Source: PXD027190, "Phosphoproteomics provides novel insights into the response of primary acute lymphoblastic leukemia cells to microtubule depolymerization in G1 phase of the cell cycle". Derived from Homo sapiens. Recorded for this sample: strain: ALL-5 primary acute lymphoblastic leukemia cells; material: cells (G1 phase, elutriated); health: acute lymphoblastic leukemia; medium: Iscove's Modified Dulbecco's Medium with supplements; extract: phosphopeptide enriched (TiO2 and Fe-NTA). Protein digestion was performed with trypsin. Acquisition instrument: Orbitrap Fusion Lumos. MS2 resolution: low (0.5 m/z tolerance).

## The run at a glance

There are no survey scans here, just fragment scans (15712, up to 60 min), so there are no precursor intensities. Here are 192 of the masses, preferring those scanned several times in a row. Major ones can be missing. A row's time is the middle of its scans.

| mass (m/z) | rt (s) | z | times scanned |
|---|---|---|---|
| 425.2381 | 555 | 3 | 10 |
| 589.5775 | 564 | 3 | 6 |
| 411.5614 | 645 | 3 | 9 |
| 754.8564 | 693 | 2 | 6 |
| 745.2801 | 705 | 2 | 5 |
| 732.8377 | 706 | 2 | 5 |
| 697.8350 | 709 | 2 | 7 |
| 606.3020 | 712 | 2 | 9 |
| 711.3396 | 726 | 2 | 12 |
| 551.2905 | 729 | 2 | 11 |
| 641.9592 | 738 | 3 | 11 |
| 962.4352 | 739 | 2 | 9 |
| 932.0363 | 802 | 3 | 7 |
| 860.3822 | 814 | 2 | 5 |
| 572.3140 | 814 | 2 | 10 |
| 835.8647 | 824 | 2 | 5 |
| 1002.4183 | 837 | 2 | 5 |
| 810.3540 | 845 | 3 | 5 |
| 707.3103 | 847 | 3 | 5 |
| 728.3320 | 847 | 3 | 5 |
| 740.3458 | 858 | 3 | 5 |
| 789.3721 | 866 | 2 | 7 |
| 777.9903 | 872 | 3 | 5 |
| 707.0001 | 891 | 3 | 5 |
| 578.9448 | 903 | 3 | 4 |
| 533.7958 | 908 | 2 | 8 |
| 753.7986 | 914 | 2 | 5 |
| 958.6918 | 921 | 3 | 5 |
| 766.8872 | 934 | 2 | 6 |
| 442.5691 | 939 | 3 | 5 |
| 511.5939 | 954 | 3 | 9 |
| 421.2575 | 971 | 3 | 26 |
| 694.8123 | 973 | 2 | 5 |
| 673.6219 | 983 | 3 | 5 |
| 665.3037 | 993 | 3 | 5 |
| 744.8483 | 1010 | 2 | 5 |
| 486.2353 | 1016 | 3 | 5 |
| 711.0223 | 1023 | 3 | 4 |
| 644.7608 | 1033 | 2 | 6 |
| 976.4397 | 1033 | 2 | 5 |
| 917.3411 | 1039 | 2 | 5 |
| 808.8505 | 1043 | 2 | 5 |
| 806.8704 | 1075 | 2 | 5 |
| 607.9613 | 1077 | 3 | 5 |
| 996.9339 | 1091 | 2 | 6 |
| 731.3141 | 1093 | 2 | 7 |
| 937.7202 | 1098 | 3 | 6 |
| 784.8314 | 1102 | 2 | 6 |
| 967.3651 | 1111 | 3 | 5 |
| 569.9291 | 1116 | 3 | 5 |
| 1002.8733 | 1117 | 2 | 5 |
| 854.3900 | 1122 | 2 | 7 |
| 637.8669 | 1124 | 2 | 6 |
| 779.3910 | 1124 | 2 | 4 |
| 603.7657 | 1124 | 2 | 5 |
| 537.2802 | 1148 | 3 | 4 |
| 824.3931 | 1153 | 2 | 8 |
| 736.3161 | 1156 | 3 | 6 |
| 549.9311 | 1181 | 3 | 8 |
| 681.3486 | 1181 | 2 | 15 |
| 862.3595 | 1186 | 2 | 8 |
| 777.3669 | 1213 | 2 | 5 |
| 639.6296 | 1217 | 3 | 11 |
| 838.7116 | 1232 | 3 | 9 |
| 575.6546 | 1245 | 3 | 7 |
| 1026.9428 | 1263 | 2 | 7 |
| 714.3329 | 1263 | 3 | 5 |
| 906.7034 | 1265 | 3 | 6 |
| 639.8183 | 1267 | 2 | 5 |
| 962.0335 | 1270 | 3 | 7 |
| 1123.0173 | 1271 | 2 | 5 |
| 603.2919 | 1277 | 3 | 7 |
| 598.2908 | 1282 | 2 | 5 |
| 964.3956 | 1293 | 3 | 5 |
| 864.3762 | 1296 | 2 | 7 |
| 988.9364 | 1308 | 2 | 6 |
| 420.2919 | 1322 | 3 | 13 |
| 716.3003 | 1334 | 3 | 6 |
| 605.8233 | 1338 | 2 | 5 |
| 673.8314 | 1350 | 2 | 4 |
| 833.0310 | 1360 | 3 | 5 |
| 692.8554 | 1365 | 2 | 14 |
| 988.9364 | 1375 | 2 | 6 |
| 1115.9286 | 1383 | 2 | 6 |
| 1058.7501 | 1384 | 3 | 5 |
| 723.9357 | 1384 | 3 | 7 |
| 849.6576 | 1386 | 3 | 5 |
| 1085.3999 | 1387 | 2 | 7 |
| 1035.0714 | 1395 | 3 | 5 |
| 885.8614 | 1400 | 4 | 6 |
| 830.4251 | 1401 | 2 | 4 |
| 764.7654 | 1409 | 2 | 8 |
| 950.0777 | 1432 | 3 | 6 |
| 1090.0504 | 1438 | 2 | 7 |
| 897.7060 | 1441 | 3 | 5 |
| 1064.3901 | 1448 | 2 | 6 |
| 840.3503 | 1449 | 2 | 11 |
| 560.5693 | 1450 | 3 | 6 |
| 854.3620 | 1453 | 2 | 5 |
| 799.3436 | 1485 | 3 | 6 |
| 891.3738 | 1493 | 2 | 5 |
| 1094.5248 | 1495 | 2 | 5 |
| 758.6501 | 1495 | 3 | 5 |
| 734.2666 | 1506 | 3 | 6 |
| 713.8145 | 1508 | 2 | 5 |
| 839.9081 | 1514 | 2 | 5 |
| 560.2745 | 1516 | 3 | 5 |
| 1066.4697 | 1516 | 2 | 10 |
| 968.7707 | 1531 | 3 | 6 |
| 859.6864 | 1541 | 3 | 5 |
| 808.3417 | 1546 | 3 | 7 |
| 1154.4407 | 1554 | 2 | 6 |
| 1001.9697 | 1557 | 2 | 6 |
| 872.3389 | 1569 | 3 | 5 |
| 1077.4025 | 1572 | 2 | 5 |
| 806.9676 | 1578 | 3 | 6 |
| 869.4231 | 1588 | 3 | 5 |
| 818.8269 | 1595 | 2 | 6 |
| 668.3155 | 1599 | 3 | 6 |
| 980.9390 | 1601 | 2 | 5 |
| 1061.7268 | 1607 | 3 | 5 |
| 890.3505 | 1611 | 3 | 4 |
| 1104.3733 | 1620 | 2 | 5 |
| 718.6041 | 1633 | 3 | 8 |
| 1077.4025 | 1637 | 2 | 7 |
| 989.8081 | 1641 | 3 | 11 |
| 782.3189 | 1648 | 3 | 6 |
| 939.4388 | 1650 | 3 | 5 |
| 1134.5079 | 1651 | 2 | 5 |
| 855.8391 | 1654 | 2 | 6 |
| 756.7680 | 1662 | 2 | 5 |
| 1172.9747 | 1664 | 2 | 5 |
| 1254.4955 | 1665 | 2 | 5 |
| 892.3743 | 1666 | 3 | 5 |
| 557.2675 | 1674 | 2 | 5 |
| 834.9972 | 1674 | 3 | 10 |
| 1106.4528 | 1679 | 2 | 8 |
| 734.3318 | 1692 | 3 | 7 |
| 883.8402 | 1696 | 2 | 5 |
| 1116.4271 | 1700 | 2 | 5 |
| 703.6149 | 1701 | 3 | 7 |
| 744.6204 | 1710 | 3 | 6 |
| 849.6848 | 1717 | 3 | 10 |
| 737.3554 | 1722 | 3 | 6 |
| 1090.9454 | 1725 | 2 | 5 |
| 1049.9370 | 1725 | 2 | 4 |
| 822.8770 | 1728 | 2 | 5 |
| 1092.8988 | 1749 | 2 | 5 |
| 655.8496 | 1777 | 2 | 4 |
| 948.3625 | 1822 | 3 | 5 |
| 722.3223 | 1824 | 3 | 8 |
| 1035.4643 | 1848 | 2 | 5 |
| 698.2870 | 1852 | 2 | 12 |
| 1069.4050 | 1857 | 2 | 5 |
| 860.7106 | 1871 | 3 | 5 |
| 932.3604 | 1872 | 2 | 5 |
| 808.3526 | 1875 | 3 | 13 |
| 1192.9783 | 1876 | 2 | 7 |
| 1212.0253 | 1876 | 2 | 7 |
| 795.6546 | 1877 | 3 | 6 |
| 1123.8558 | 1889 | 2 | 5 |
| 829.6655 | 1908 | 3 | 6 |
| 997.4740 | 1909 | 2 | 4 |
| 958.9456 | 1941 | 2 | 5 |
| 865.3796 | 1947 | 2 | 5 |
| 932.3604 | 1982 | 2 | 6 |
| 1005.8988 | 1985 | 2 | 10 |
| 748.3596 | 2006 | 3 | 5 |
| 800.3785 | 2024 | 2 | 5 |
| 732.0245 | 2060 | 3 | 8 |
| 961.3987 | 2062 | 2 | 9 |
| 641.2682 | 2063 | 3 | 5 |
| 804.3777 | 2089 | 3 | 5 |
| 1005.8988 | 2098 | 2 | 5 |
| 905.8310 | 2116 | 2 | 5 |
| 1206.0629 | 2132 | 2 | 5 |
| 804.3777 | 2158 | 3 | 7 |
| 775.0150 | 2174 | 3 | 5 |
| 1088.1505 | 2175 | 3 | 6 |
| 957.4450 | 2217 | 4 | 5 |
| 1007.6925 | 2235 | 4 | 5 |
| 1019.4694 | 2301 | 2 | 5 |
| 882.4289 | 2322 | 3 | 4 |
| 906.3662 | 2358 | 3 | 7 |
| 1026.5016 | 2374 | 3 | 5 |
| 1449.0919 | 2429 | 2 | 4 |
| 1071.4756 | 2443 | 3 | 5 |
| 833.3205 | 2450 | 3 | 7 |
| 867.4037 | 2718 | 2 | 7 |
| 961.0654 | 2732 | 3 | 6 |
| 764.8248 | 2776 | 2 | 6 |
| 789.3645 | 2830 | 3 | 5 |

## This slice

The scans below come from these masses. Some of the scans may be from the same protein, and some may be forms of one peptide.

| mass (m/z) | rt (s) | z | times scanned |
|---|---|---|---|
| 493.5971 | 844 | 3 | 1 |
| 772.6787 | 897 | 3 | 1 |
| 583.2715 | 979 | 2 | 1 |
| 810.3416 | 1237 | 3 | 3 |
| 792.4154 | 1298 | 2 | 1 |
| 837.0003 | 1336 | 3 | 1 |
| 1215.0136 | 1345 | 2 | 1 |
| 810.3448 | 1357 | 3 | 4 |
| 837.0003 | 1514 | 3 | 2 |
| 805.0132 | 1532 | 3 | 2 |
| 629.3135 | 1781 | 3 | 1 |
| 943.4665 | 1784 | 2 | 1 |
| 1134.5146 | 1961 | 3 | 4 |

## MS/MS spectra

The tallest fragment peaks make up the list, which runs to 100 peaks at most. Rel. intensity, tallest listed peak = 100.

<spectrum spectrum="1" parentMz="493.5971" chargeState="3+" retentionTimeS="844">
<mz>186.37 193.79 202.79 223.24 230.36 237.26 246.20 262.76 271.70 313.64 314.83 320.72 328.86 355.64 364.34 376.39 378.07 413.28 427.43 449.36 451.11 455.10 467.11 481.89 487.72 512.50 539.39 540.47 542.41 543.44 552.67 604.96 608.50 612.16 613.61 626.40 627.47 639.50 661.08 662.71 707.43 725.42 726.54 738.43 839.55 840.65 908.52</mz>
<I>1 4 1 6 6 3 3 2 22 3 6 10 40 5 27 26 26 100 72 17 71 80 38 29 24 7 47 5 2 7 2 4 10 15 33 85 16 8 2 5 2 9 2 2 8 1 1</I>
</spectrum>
Peptide call: (tmt)-RSS(ph)NVSYK(tmt), 0.70; (tmt)-RS(ph)SNVSYK(tmt), 0.25
Matched peaks for the first candidate:
  193.79 b(1)++
  237.26 b(2)++
  271.70 b(3)-H3PO4++
  313.64 y(3)++
  320.72 b(3)++
  328.86 b(4)-H3PO4++
  376.39 y(1)+
  378.07 b(4)++ or b(5)-H3PO4++
  427.43 b(5)++
  487.72 parent-H2O+++
  539.39 y(2)+
  540.47 y(2)+ iso1
  542.41 b(3)-H3PO4+
  543.44 b(7)-H2O++
  608.50 y(3)-H2O+
  626.40 y(3)+
  627.47 y(3)+ iso1
  725.42 y(4)+
  726.54 y(4)+ iso1
  839.55 y(5)+
  840.65 y(5)+ iso1
  908.52 y(6)-H3PO4+

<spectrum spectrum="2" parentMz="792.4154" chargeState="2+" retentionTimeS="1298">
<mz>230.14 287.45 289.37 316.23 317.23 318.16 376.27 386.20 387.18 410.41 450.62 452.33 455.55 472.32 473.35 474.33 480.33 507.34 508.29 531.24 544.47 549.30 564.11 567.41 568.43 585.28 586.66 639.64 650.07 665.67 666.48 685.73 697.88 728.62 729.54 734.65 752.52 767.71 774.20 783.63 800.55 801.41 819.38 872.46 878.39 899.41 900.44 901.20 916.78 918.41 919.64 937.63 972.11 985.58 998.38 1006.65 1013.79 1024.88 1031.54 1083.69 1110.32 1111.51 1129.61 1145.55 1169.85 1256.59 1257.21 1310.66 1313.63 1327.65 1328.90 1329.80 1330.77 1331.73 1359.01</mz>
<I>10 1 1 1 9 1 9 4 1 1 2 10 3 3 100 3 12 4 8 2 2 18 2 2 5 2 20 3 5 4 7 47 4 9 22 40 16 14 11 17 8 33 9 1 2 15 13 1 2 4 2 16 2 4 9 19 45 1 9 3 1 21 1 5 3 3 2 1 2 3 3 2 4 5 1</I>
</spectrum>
Peptide call: (tmt)-SYS(ph)HDVLPK(tmt), 0.99
Matched peaks:
  317.23 b(1)+
  376.27 y(1)+
  452.33 a(2)+
  473.35 y(2)+
  474.33 y(2)+ iso1
  480.33 b(2)+
  507.34 b(7)-H3PO4++
  549.30 b(3)-H3PO4+
  568.43 y(3)-H2O+
  586.66 y(3)+
  685.73 y(4)+
  783.63 parent-H2O++
  800.55 y(5)+
  801.41 b(5)-H3PO4+
  899.41 b(5)+
  937.63 y(6)+
  998.38 b(6)+
  1006.65 y(7)-H3PO4+
  1111.51 b(7)+
  1169.85 y(8)-H3PO4+

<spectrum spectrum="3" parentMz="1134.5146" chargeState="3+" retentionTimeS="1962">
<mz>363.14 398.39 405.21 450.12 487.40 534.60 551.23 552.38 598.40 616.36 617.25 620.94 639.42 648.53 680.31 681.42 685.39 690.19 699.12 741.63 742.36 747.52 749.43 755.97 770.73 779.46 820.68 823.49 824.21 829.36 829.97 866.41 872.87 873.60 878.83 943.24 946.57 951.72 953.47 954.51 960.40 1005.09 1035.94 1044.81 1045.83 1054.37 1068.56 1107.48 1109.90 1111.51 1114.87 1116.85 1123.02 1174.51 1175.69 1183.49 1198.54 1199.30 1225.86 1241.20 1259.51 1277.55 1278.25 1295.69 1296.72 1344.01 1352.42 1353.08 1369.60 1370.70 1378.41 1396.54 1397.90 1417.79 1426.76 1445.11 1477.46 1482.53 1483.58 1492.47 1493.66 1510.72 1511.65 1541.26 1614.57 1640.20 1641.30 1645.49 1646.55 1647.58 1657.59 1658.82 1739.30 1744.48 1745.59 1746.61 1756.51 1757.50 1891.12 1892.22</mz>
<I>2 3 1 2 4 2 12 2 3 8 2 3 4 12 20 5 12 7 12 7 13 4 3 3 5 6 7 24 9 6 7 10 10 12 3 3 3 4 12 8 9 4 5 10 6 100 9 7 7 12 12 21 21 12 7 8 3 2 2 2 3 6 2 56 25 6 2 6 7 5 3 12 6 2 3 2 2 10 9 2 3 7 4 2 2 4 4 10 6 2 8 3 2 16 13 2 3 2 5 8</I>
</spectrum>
Peptide call: (tmt)-VS(ph)PSSTEADGELYVFNTPSGTSSVETQM(ox)R, 0.80; (tmt)-VSPSS(ph)TEADGELYVFNTPSGTSSVETQM(ox)R, 0.10; (tmt)-VSPS(ph)STEADGELYVFNTPSGTSSVETQM(ox)R, 0.10
Matched peaks for the first candidate:
  450.12 y(3)+
  551.23 y(4)+
  552.38 y(4)+ iso1
  648.53 y(12)++
  680.31 y(5)+ or b(4)+
  685.39 b(11)++
  699.12 y(13)++
  755.97 y(14)++
  779.46 y(6)+
  823.49 b(13)++
  824.21 b(14)-H3PO4++
  829.36 y(15)++
  866.41 y(7)+
  872.87 b(14)++
  878.83 y(16)++
  946.57 b(15)++
  953.47 y(8)+
  960.40 y(17)++
  1005.09 b(17)-H3PO4++
  1044.81 b(17)-H2O++
  1054.37 y(9)+
  1068.56 b(8)+
  1111.51 y(10)+
  1174.51 b(20)++
  1183.49 b(9)+
  1198.54 y(11)+
  1277.55 y(12)-H2O+
  1295.69 y(12)+
  1296.72 y(12)+ iso1
  1369.60 b(11)+
  1370.70 b(11)+ iso1
  1396.54 y(13)+
  1482.53 b(12)+
  1483.58 b(12)+ iso1
  1510.72 y(14)+
  1511.65 y(14)+ iso1
  1645.49 b(13)+
  1646.55 b(13)+ iso1
  1657.59 y(15)+

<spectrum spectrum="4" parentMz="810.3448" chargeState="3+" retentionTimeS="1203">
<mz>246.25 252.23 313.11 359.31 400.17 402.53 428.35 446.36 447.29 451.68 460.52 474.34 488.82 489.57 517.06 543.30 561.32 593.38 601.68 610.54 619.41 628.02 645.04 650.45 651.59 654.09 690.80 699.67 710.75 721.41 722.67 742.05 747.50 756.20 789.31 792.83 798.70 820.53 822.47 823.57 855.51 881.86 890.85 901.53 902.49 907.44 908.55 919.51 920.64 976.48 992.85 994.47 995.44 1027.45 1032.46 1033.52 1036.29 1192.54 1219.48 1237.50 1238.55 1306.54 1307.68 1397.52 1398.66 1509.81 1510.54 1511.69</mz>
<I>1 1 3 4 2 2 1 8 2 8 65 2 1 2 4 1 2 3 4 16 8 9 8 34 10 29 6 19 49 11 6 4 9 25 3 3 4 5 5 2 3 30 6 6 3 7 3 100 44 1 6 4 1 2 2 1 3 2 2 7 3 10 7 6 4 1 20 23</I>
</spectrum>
Peptide call: (tmt)-TASDTDSSY(ph)C(cam)IPTAGM(ox)SPSR, 0.40; (tmt)-TASDTDSS(ph)YC(cam)IPTAGM(ox)SPSR, 0.40; (tmt)-TASDTDS(ph)SYC(cam)IPTAGM(ox)SPSR, 0.15
Matched peaks for the first candidate:
  359.31 y(3)+
  446.36 y(4)+
  447.29 y(4)+ iso1
  460.52 y(9)++
  517.06 y(10)++
  593.38 y(5)+
  650.45 y(6)+
  651.59 y(6)+ iso1
  699.67 b(10)++
  721.41 y(7)+
  756.20 b(11)++
  820.53 b(6)+
  822.47 y(8)+
  823.57 y(8)+ iso1
  881.86 b(14)-H2O++ or b(14)-NH3++
  901.53 y(9)-H2O+
  907.44 b(7)+
  908.55 b(7)+ iso1
  919.51 y(9)+
  920.64 y(9)+ iso1
  994.47 b(8)+
  995.44 b(8)+ iso1
  1036.29 b(17)++
  1192.54 y(11)+
  1237.50 b(9)+
  1238.55 b(9)+ iso1
  1397.52 b(10)+
  1398.66 b(10)+ iso1
  1510.54 b(11)+
  1511.69 b(11)+ iso1

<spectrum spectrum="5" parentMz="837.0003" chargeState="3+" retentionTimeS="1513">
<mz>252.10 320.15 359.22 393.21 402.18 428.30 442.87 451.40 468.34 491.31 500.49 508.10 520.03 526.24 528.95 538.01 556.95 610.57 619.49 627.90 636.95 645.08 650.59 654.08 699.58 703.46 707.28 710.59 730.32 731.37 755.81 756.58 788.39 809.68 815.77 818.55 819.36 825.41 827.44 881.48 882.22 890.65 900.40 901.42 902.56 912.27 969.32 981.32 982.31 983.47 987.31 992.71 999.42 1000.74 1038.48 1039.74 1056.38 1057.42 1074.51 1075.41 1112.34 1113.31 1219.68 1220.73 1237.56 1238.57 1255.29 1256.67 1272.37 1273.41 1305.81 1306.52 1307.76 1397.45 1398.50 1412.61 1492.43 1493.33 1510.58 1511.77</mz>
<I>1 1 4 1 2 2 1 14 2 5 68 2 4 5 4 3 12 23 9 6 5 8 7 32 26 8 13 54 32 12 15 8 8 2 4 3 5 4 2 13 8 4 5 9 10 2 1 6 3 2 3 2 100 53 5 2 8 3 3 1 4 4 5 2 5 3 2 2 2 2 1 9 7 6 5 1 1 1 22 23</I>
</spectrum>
Peptide call: (tmt)-TAS(ph)DTDSSYC(cam)IPTAGM(ox)S(ph)PSR, 0.75; (tmt)-T(ph)ASDTDSSYC(cam)IPTAGM(ox)S(ph)PSR, 0.10; (tmt)-TASDT(ph)DSSYC(cam)IPTAGM(ox)S(ph)PSR, 0.05; (tmt)-TAS(ph)DTDSSYC(cam)IPTAGM(ox)SPS(ph)R, 0.05
Matched peaks for the first candidate:
  359.22 y(3)+
  428.30 y(4)-H3PO4+
  500.49 y(9)++
  526.24 y(4)+
  556.95 y(10)++
  619.49 b(9)++
  636.95 y(11)++
  650.59 b(10)-H3PO4++
  699.58 b(10)++
  703.46 y(7)-H3PO4+
  707.28 b(11)-H3PO4++
  730.32 y(6)+
  731.37 y(6)+ iso1
  755.81 b(11)++ or b(12)-H3PO4++
  881.48 b(14)-H2O++
  890.65 b(14)++
  900.40 b(6)+
  901.42 y(9)-H3PO4+
  902.56 y(8)+
  981.32 y(9)-H2O+
  987.31 b(7)+
  992.71 b(16)++
  999.42 y(9)+
  1056.38 b(8)-H2O+
  1057.42 b(8)-H2O+ iso1
  1074.51 b(8)+
  1075.41 b(8)+ iso1
  1112.34 y(10)+
  1237.56 b(9)+
  1238.57 b(9)+ iso1
  1272.37 y(11)+
  1273.41 y(11)+ iso1
  1397.45 b(10)+
  1398.50 b(10)+ iso1
  1412.61 b(11)-H3PO4+
  1510.58 b(11)+
  1511.77 b(11)+ iso1

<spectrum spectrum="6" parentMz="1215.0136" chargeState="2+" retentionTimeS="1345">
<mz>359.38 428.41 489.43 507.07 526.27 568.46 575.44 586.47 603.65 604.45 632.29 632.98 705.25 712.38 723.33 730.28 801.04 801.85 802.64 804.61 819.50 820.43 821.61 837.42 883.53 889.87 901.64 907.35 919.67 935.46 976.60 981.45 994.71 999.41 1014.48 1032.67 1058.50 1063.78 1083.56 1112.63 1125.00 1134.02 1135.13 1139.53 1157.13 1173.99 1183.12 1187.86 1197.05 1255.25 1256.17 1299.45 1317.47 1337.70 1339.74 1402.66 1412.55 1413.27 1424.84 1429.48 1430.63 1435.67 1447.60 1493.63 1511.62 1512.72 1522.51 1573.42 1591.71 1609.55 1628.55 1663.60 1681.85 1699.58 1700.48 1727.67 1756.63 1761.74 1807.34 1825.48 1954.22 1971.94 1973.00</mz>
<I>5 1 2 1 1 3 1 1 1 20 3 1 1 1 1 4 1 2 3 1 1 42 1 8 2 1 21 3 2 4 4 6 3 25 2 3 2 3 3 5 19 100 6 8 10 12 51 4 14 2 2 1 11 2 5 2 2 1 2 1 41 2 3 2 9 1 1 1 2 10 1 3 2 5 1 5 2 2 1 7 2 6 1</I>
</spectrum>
Peptide call: (tmt)-TASDTDSSYC(cam)IPTAGM(ox)S(ph)PSR, 0.95
Matched peaks:
  359.38 y(3)+
  489.43 b(3)+
  604.45 b(4)+
  632.29 y(6)-H3PO4+
  730.28 y(6)+
  820.43 b(6)+
  821.61 b(6)+ iso1
  901.64 y(9)-H3PO4+
  907.35 b(7)+
  976.60 b(8)-H2O+
  981.45 y(9)-H2O+
  999.41 y(9)+
  1112.63 y(10)+
  1139.53 b(9)-H2O+
  1317.47 b(10)+
  1337.70 y(12)-H3PO4+
  1402.66 a(11)+
  1412.55 b(11)-H2O+
  1430.63 b(11)+
  1511.62 y(14)-H3PO4+
  1512.72 y(14)-H3PO4+ iso1
  1609.55 y(14)+
  1681.85 b(14)-H2O+
  1699.58 b(14)+
  1700.48 b(14)+ iso1
  1727.67 y(16)-H3PO4+
  1756.63 b(15)+

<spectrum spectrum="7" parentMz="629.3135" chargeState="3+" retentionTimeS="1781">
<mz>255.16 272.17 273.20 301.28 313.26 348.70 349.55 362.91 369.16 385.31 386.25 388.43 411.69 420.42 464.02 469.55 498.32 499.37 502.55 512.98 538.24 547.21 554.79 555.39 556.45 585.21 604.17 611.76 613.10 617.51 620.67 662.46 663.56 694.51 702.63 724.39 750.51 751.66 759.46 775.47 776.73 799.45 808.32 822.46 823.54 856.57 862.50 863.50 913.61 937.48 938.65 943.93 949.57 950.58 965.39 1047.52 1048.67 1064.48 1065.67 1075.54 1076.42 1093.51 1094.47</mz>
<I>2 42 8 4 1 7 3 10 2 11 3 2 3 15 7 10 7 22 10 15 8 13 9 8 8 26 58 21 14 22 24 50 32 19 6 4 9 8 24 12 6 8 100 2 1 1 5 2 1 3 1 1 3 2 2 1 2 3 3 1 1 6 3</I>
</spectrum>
Peptide call: (tmt)-APS(ph)ASVDSSLYNLPR, 0.60; (tmt)-APSAS(ph)VDSSLYNLPR, 0.35
Matched peaks for the first candidate:
  272.17 y(2)+
  301.28 b(1)+
  385.31 y(3)+
  386.25 y(3)+ iso1
  388.43 y(6)++
  420.42 b(7)-H3PO4++
  464.02 b(8)-H3PO4++
  469.55 b(7)++
  499.37 y(4)+
  512.98 b(8)++
  547.21 b(3)-H2O+ or b(9)-H2O++
  604.17 b(10)-H2O++
  613.10 b(10)++
  662.46 y(5)+
  694.51 b(11)++
  702.63 b(12)-H3PO4++
  724.39 b(6)-H3PO4+
  775.47 y(6)+
  808.32 b(13)++
  822.46 b(6)+
  862.50 y(7)+
  863.50 y(7)+ iso1
  937.48 b(7)+
  938.65 b(7)+ iso1
  949.57 y(8)+
  950.58 y(8)+ iso1
  1064.48 y(9)+
  1093.51 b(9)-H2O+
  1094.47 b(9)-H2O+ iso1

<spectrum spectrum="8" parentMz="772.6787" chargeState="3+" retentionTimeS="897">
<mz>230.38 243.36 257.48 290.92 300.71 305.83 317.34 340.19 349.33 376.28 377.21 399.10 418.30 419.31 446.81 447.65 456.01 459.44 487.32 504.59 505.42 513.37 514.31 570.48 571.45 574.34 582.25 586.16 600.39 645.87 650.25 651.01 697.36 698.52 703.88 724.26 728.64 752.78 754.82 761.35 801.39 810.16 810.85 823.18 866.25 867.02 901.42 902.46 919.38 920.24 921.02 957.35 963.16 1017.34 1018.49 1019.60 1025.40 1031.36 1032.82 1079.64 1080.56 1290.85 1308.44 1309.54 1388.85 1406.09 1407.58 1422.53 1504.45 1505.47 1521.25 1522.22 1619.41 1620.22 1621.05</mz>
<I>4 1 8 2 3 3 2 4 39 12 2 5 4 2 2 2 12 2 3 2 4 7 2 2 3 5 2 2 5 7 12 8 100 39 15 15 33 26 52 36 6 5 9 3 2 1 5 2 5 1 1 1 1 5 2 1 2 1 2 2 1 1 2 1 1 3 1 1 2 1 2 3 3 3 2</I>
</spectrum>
Peptide call: (tmt)-STSS(ph)ETDC(cam)NDNVPSHK(tmt), 0.45; (tmt)-STS(ph)SETDC(cam)NDNVPSHK(tmt), 0.45
Matched peaks for the first candidate:
  300.71 y(3)++
  349.33 y(4)++
  376.28 y(1)+
  377.21 y(1)+ iso1
  418.30 b(2)+
  456.01 y(6)++
  487.32 b(3)-H2O+
  505.42 b(3)+
  513.37 y(2)+
  514.31 y(2)+ iso1
  570.48 y(8)++
  574.34 b(4)-H3PO4+
  600.39 y(3)+
  650.25 y(9)++
  697.36 y(4)+
  698.52 y(4)+ iso1
  703.88 b(10)++
  823.18 y(12)++
  919.38 b(7)-H3PO4+
  920.24 b(7)-H3PO4+ iso1
  1017.34 b(7)+
  1018.49 b(7)+ iso1
  1308.44 b(10)-H3PO4+
  1309.54 b(10)-H3PO4+ iso1
  1422.53 b(11)-H3PO4+

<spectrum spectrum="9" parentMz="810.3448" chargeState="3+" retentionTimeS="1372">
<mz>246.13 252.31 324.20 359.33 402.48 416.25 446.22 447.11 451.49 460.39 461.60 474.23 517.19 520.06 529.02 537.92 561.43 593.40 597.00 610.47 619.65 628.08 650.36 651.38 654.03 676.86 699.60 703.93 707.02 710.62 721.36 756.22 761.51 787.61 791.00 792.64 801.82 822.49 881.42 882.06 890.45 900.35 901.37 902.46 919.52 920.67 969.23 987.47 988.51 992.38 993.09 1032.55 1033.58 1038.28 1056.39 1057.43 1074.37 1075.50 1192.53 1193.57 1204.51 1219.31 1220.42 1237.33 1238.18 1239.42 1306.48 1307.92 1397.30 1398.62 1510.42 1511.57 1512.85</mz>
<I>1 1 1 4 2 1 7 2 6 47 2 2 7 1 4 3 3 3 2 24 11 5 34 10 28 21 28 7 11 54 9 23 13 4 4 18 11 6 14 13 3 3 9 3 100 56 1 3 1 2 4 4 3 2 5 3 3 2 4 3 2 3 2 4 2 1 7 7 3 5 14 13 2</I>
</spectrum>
Peptide call: (tmt)-TAS(ph)DTDSSYC(cam)IPTAGM(ox)SPSR, 0.75; (tmt)-TASDT(ph)DSSYC(cam)IPTAGM(ox)SPSR, 0.15
Matched peaks for the first candidate:
  359.33 y(3)+
  446.22 y(4)+
  447.11 y(4)+ iso1
  460.39 y(9)++
  593.40 y(5)+
  597.00 y(11)++
  619.65 b(9)++
  650.36 y(6)+
  651.38 y(6)+ iso1
  699.60 b(10)++
  707.02 b(11)-H3PO4++
  721.36 y(7)+
  756.22 b(11)++
  822.49 y(8)+
  881.42 b(14)-H2O++
  890.45 b(14)++
  900.35 b(6)+
  901.37 y(9)-H2O+
  919.52 y(9)+
  920.67 y(9)+ iso1
  987.47 b(7)+
  988.51 b(7)+ iso1
  1032.55 y(10)+
  1033.58 y(10)+ iso1
  1056.39 b(8)-H2O+
  1057.43 b(8)-H2O+ iso1
  1074.37 b(8)+
  1192.53 y(11)+
  1193.57 y(11)+ iso1
  1237.33 b(9)+
  1238.18 b(9)+ iso1
  1510.42 b(11)+
  1511.57 b(11)+ iso1

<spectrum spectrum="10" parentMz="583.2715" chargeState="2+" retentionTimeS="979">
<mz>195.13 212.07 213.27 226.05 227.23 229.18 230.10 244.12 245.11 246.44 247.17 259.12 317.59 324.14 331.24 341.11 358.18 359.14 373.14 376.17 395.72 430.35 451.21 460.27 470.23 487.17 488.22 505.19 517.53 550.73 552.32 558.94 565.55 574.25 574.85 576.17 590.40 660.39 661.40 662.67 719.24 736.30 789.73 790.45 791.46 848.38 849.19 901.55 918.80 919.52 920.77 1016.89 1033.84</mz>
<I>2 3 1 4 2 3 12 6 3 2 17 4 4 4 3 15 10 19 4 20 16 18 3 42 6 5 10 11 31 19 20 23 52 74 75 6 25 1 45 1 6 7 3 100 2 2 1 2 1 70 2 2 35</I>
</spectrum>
Peptide call: (tmt)-SLC(cam)AEENN, 0.99
Matched peaks:
  229.18 y(2)-H2O+
  230.10 y(2)-NH3+
  247.17 y(2)+
  358.18 y(3)-H2O+
  359.14 y(3)-NH3+
  376.17 y(3)+
  430.35 b(2)+
  487.17 y(4)-H2O+
  488.22 y(4)-NH3+
  505.19 y(4)+
  574.25 parent-H2O++
  576.17 y(5)+
  590.40 b(3)+
  661.40 b(4)+
  719.24 y(6)-NH3+
  736.30 y(6)+
  790.45 b(5)+
  791.46 b(5)+ iso1
  901.55 b(6)-H2O+
  919.52 b(6)+

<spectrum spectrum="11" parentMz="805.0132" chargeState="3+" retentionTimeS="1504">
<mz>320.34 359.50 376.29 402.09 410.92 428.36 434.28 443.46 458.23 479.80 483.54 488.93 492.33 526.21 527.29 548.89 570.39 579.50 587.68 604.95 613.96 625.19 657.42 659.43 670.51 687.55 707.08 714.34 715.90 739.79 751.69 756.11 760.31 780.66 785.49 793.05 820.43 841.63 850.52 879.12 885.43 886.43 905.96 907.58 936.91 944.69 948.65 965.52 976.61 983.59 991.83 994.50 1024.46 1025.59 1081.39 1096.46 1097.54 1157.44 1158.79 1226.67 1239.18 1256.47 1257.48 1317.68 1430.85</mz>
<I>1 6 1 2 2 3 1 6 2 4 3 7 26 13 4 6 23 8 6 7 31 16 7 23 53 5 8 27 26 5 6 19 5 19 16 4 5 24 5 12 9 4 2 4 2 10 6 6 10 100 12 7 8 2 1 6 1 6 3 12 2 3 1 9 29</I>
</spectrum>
Compared with scan 6, the neutral mass is about 15.99 Da lighter. The peaks in common include scan 6's b(6)+, b(7)+, b(10)+, b(11)+ and y(3)+. Moved by the same mass: scan 6's y(6)+ to 714.34, y(9)+ to 983.59, y(10)+ to 1096.46.
Peptide call: (tmt)-TASDTDSSYC(cam)IPTAGMS(ph)PSR, 0.85; (tmt)-TASDTDSSYC(cam)IPTAGMSPS(ph)R, 0.15
Matched peaks for the first candidate:
  359.50 y(3)+
  428.36 y(4)-H3PO4+
  443.46 y(9)-H3PO4++
  492.33 y(9)++
  526.21 y(4)+
  527.29 y(4)+ iso1
  548.89 y(10)++
  657.42 y(5)+
  659.43 b(10)++
  707.08 b(11)-H2O++
  714.34 y(6)+
  715.90 b(11)++
  785.49 y(7)+
  820.43 b(6)+
  841.63 b(14)-H2O++
  850.52 b(14)++
  879.12 b(15)++
  885.43 y(9)-H3PO4+
  907.58 b(7)+
  944.69 b(16)++
  965.52 y(9)-H2O+
  976.61 b(8)-H2O+
  983.59 y(9)+
  994.50 b(8)+
  1096.46 y(10)+
  1097.54 y(10)+ iso1
  1158.79 y(11)-H3PO4+
  1256.47 y(11)+
  1257.48 y(11)+ iso1
  1317.68 b(10)+
  1430.85 b(11)+

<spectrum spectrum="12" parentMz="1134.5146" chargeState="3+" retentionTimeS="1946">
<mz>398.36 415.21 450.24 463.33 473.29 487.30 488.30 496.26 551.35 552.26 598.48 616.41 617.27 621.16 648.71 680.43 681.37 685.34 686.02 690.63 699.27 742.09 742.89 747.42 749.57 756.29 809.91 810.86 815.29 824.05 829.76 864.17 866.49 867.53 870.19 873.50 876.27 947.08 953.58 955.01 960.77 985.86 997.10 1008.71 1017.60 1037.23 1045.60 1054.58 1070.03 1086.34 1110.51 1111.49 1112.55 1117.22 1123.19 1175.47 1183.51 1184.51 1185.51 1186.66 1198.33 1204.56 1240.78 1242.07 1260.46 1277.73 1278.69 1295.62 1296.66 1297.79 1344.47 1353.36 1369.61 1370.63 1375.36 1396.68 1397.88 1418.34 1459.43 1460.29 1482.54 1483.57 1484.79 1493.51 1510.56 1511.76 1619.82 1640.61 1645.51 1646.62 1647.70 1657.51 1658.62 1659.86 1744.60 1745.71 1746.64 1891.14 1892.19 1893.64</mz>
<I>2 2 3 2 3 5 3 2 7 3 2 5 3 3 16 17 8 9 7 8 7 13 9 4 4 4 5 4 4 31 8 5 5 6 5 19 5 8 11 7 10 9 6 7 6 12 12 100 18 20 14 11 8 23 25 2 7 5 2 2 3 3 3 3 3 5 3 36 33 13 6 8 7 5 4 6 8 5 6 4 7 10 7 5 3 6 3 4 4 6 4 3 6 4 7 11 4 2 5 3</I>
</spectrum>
Peptide call: (tmt)-VS(ph)PSSTEADGELYVFNTPSGTSSVETQM(ox)R, 0.85; (tmt)-VSPSS(ph)TEADGELYVFNTPSGTSSVETQM(ox)R, 0.05; (tmt)-VSPS(ph)STEADGELYVFNTPSGTSSVETQM(ox)R, 0.05
Matched peaks for the first candidate:
  398.36 b(2)-H3PO4+
  450.24 y(3)+
  496.26 b(2)+
  551.35 y(4)+
  552.26 y(4)+ iso1
  648.71 y(12)++
  680.43 y(5)+ or b(4)+
  685.34 b(11)++
  742.09 b(12)++
  824.05 b(14)-H3PO4++
  866.49 y(7)+
  953.58 y(8)+
  960.77 y(17)++
  1054.58 y(9)+
  1110.51 y(20)++
  1183.51 b(9)+
  1184.51 b(9)+ iso1
  1277.73 y(12)-H2O+
  1295.62 y(12)+
  1296.66 y(12)+ iso1
  1369.61 b(11)+
  1370.63 b(11)+ iso1
  1396.68 y(13)+

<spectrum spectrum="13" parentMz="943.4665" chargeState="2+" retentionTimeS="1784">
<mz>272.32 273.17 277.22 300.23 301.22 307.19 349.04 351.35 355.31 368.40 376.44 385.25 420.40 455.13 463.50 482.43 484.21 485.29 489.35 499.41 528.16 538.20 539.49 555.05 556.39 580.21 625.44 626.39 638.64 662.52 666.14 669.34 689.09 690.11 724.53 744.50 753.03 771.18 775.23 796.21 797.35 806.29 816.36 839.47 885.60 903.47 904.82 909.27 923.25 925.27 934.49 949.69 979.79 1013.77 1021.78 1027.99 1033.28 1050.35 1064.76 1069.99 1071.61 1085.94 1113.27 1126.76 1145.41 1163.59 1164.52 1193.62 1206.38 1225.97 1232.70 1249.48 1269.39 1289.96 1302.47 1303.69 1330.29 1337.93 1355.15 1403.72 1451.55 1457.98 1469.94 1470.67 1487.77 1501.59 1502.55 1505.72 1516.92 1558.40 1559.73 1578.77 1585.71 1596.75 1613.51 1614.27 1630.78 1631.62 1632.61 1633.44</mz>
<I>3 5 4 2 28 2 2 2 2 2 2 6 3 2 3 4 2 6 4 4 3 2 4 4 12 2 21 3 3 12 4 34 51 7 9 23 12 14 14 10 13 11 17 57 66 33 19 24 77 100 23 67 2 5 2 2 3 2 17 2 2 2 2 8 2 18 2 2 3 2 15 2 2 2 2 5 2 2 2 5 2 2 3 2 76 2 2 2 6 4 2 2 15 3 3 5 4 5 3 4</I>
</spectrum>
Peptide call: (tmt)-APSAS(ph)VDSSLYNLPR, 0.99
Matched peaks:
  272.32 y(2)+
  273.17 a(1)+
  301.22 b(1)+
  385.25 y(3)+
  485.29 b(3)+
  499.41 y(4)+
  556.39 b(4)+
  625.44 b(5)-H3PO4+
  626.39 b(5)-H3PO4+ iso1
  662.52 y(5)+
  724.53 b(6)-H3PO4+
  744.50 y(14)-H3PO4++
  839.47 b(7)-H3PO4+
  934.49 parent-H2O++
  949.69 y(8)+
  1163.59 y(10)+
  1164.52 y(10)+ iso1
  1232.70 y(11)-H3PO4+
  1303.69 y(12)-H3PO4+
  1403.72 b(12)-H3PO4+
  1470.67 y(13)-H2O+
  1487.77 y(14)-H3PO4+
  1516.92 b(13)-H3PO4+
  1585.71 y(14)+
  1596.75 b(13)-H2O+

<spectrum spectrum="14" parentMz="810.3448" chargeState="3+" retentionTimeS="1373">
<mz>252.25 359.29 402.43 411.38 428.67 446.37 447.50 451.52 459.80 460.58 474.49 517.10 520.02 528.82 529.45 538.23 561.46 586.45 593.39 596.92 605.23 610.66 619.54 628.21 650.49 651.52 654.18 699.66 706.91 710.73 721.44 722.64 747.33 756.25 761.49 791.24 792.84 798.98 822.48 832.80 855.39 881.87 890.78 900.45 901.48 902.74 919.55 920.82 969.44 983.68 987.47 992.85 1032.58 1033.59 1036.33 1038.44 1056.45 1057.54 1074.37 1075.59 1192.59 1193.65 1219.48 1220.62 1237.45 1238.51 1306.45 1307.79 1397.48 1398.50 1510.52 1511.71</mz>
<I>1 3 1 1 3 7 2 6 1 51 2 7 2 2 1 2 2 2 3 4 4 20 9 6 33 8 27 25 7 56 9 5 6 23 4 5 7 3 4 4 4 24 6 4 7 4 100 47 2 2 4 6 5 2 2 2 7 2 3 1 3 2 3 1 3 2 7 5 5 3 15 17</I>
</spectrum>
Peptide call: (tmt)-TAS(ph)DTDSSYC(cam)IPTAGM(ox)SPSR, 0.70; (tmt)-TASDT(ph)DSSYC(cam)IPTAGM(ox)SPSR, 0.20
Matched peaks for the first candidate:
  359.29 y(3)+
  402.43 b(2)+
  446.37 y(4)+
  447.50 y(4)+ iso1
  460.58 y(9)++
  517.10 y(10)++
  586.45 b(4)-H3PO4+
  593.39 y(5)+
  596.92 y(11)++
  619.54 b(9)++
  650.49 y(6)+
  651.52 y(6)+ iso1
  699.66 b(10)++
  706.91 b(11)-H3PO4++
  721.44 y(7)+
  756.25 b(11)++ or y(14)-H2O++
  822.48 y(8)+
  881.87 b(14)-H2O++ or b(14)-NH3++
  900.45 b(6)+
  901.48 y(9)-H2O+
  919.55 y(9)+
  987.47 b(7)+
  1032.58 y(10)+
  1033.59 y(10)+ iso1
  1056.45 b(8)-H2O+
  1057.54 b(8)-H2O+ iso1
  1074.37 b(8)+
  1192.59 y(11)+
  1193.65 y(11)+ iso1
  1219.48 b(9)-H2O+
  1220.62 b(9)-H2O+ iso1
  1237.45 b(9)+
  1238.51 b(9)+ iso1
  1397.48 b(10)+
  1398.50 b(10)+ iso1
  1510.52 b(11)+
  1511.71 y(14)-H2O+

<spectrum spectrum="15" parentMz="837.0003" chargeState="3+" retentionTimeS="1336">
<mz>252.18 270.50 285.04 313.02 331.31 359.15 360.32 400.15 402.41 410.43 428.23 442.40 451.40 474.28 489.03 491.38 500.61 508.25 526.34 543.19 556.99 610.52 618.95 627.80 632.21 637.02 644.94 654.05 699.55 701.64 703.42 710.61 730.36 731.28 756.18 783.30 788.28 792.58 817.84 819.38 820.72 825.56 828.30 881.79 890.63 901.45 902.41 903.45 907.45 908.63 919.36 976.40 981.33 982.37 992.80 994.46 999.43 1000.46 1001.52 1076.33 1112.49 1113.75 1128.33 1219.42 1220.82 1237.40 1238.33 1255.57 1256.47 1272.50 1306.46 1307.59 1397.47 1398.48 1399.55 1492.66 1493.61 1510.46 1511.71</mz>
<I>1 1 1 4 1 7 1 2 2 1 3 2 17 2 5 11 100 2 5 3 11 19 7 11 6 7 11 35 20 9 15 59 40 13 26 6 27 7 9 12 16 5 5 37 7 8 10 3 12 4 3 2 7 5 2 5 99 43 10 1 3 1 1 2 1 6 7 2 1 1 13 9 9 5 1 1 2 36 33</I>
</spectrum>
Relative to scan 6, this peptide measures about 79.97 Da heavier. The peaks in common include that scan's b(7)+, y(3)+, y(6)+, y(9)+ and y(10)+. Moved by the same mass: that scan's b(10)+ to 1397.47, b(11)+ to 1510.46.
Peptide call: (tmt)-TASDTDSSY(ph)C(cam)IPTAGM(ox)S(ph)PSR, 0.95
Matched peaks:
  359.15 y(3)+
  360.32 y(3)+ iso1
  402.41 b(2)+
  428.23 y(4)-H3PO4+
  451.40 y(9)-H3PO4++
  500.61 y(9)++
  526.34 y(4)+
  556.99 y(10)++
  627.80 y(11)-H2O++
  632.21 y(6)-H3PO4+
  637.02 y(11)++
  699.55 b(10)++
  703.42 y(7)-H3PO4+
  730.36 y(6)+
  731.28 y(6)+ iso1
  756.18 b(11)++
  783.30 y(7)-H2O+
  881.79 b(14)-H2O++
  890.63 b(14)++
  901.45 y(9)-H3PO4+
  902.41 y(8)+
  903.45 y(8)+ iso1
  907.45 b(7)+
  908.63 b(7)+ iso1
  981.33 y(9)-H2O+
  994.46 b(8)+
  999.43 y(9)+
  1000.46 y(9)+ iso1
  1112.49 y(10)+
  1237.40 b(9)+
  1272.50 y(11)+
  1397.47 b(10)+
  1398.48 b(10)+ iso1
  1510.46 b(11)+

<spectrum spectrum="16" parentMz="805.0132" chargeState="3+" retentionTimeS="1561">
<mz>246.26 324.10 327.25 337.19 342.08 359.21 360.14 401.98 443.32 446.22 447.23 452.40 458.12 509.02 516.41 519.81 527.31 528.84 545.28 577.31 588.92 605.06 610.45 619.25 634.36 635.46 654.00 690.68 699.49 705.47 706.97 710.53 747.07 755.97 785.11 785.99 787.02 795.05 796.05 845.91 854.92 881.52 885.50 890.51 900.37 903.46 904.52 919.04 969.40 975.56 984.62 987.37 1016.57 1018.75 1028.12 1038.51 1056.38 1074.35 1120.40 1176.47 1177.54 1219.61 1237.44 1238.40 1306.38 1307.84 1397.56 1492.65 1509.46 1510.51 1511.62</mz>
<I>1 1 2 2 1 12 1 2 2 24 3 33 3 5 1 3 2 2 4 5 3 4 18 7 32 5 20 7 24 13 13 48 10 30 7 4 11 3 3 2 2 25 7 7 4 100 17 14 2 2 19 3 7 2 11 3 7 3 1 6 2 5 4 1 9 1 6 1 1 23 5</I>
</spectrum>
Relative to scan 15, this peptide measures about 95.96 Da lighter. The peaks in common include scan 15's b(9)+, b(10)+, b(10)++, b(11)+, b(11)++, b(14)++ and y(3)+. Moved by the same mass, divided by the ion's charge: scan 15's y(6)+ to 634.36, y(9)+ to 903.46, y(9)++ to 452.40, y(10)+ to 1016.57, y(10)++ to 509.02.
Peptide call: (tmt)-TAS(ph)DTDSSYC(cam)IPTAGMSPSR, 0.70; (tmt)-TASDT(ph)DSSYC(cam)IPTAGMSPSR, 0.15; (tmt)-T(ph)ASDTDSSYC(cam)IPTAGMSPSR, 0.10
Matched peaks for the first candidate:
  359.21 y(3)+
  360.14 y(3)+ iso1
  446.22 y(4)+
  447.23 y(4)+ iso1
  452.40 y(9)++
  509.02 y(10)++
  577.31 y(5)+
  588.92 y(11)++
  634.36 y(6)+
  635.46 y(6)+ iso1
  699.49 b(10)++
  705.47 y(7)+ or y(13)-NH3++
  706.97 b(11)-H3PO4++
  747.07 b(11)-H2O++
  755.97 b(11)++
  881.52 b(14)-H2O++
  885.50 y(9)-H2O+
  890.51 b(14)++
  900.37 b(6)+
  903.46 y(9)+
  904.52 y(9)+ iso1
  919.04 b(15)++
  969.40 b(7)-H2O+
  984.62 b(16)++
  987.37 b(7)+
  1016.57 y(10)+
  1028.12 b(17)++
  1056.38 b(8)-H2O+
  1074.35 b(8)+
  1176.47 y(11)+
  1177.54 y(11)+ iso1
  1237.44 b(9)+
  1238.40 b(9)+ iso1
  1397.56 b(10)+
  1510.51 b(11)+
  1511.62 b(11)+ iso1

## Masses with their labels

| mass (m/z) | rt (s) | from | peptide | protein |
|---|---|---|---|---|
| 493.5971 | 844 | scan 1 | (tmt)-RSS(ph)NVSYK(tmt) (site uncertain) | IGF2R |
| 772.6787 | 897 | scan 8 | (tmt)-STSS(ph)ETDC(cam)NDNVPSHK(tmt) (site uncertain) | GAB1 |
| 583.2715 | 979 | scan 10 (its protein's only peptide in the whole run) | (tmt)-SLC(cam)AEENN | CENPP (rests on one peptide) |
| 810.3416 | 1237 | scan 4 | (tmt)-TASDTDSSY(ph)C(cam)IPTAGM(ox)SPSR (site uncertain) | GAB1 |
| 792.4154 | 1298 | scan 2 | (tmt)-SYS(ph)HDVLPK(tmt) | GAB1 |
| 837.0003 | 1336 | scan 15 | (tmt)-TASDTDSSY(ph)C(cam)IPTAGM(ox)S(ph)PSR | GAB1 |
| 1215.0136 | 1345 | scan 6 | (tmt)-TASDTDSSYC(cam)IPTAGM(ox)S(ph)PSR | GAB1 |
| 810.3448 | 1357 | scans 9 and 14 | (tmt)-TAS(ph)DTDSSYC(cam)IPTAGM(ox)SPSR (site uncertain) | GAB1 |
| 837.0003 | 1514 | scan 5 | (tmt)-TAS(ph)DTDSSYC(cam)IPTAGM(ox)S(ph)PSR (site uncertain) | GAB1 |
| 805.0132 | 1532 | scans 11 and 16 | (tmt)-TASDTDSSYC(cam)IPTAGMS(ph)PSR (site uncertain) | GAB1 |
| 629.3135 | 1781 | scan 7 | (tmt)-APS(ph)ASVDSSLYNLPR (site uncertain) | GAB1 |
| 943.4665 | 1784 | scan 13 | (tmt)-APSAS(ph)VDSSLYNLPR | GAB1 |
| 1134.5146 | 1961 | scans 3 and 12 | (tmt)-VS(ph)PSSTEADGELYVFNTPSGTSSVETQM(ox)R (site uncertain) | GAB1 |

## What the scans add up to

- Scans 2, 3, 4, 5, 6, 7, 8, 9, 11, 12, 13, 14, 15 and 16: 5 peptides of GRB2-associated-binding protein 1 (GAB1, Q13480). These scans cover residues 206-221, 249-301 and 365-384 of its 694 residues.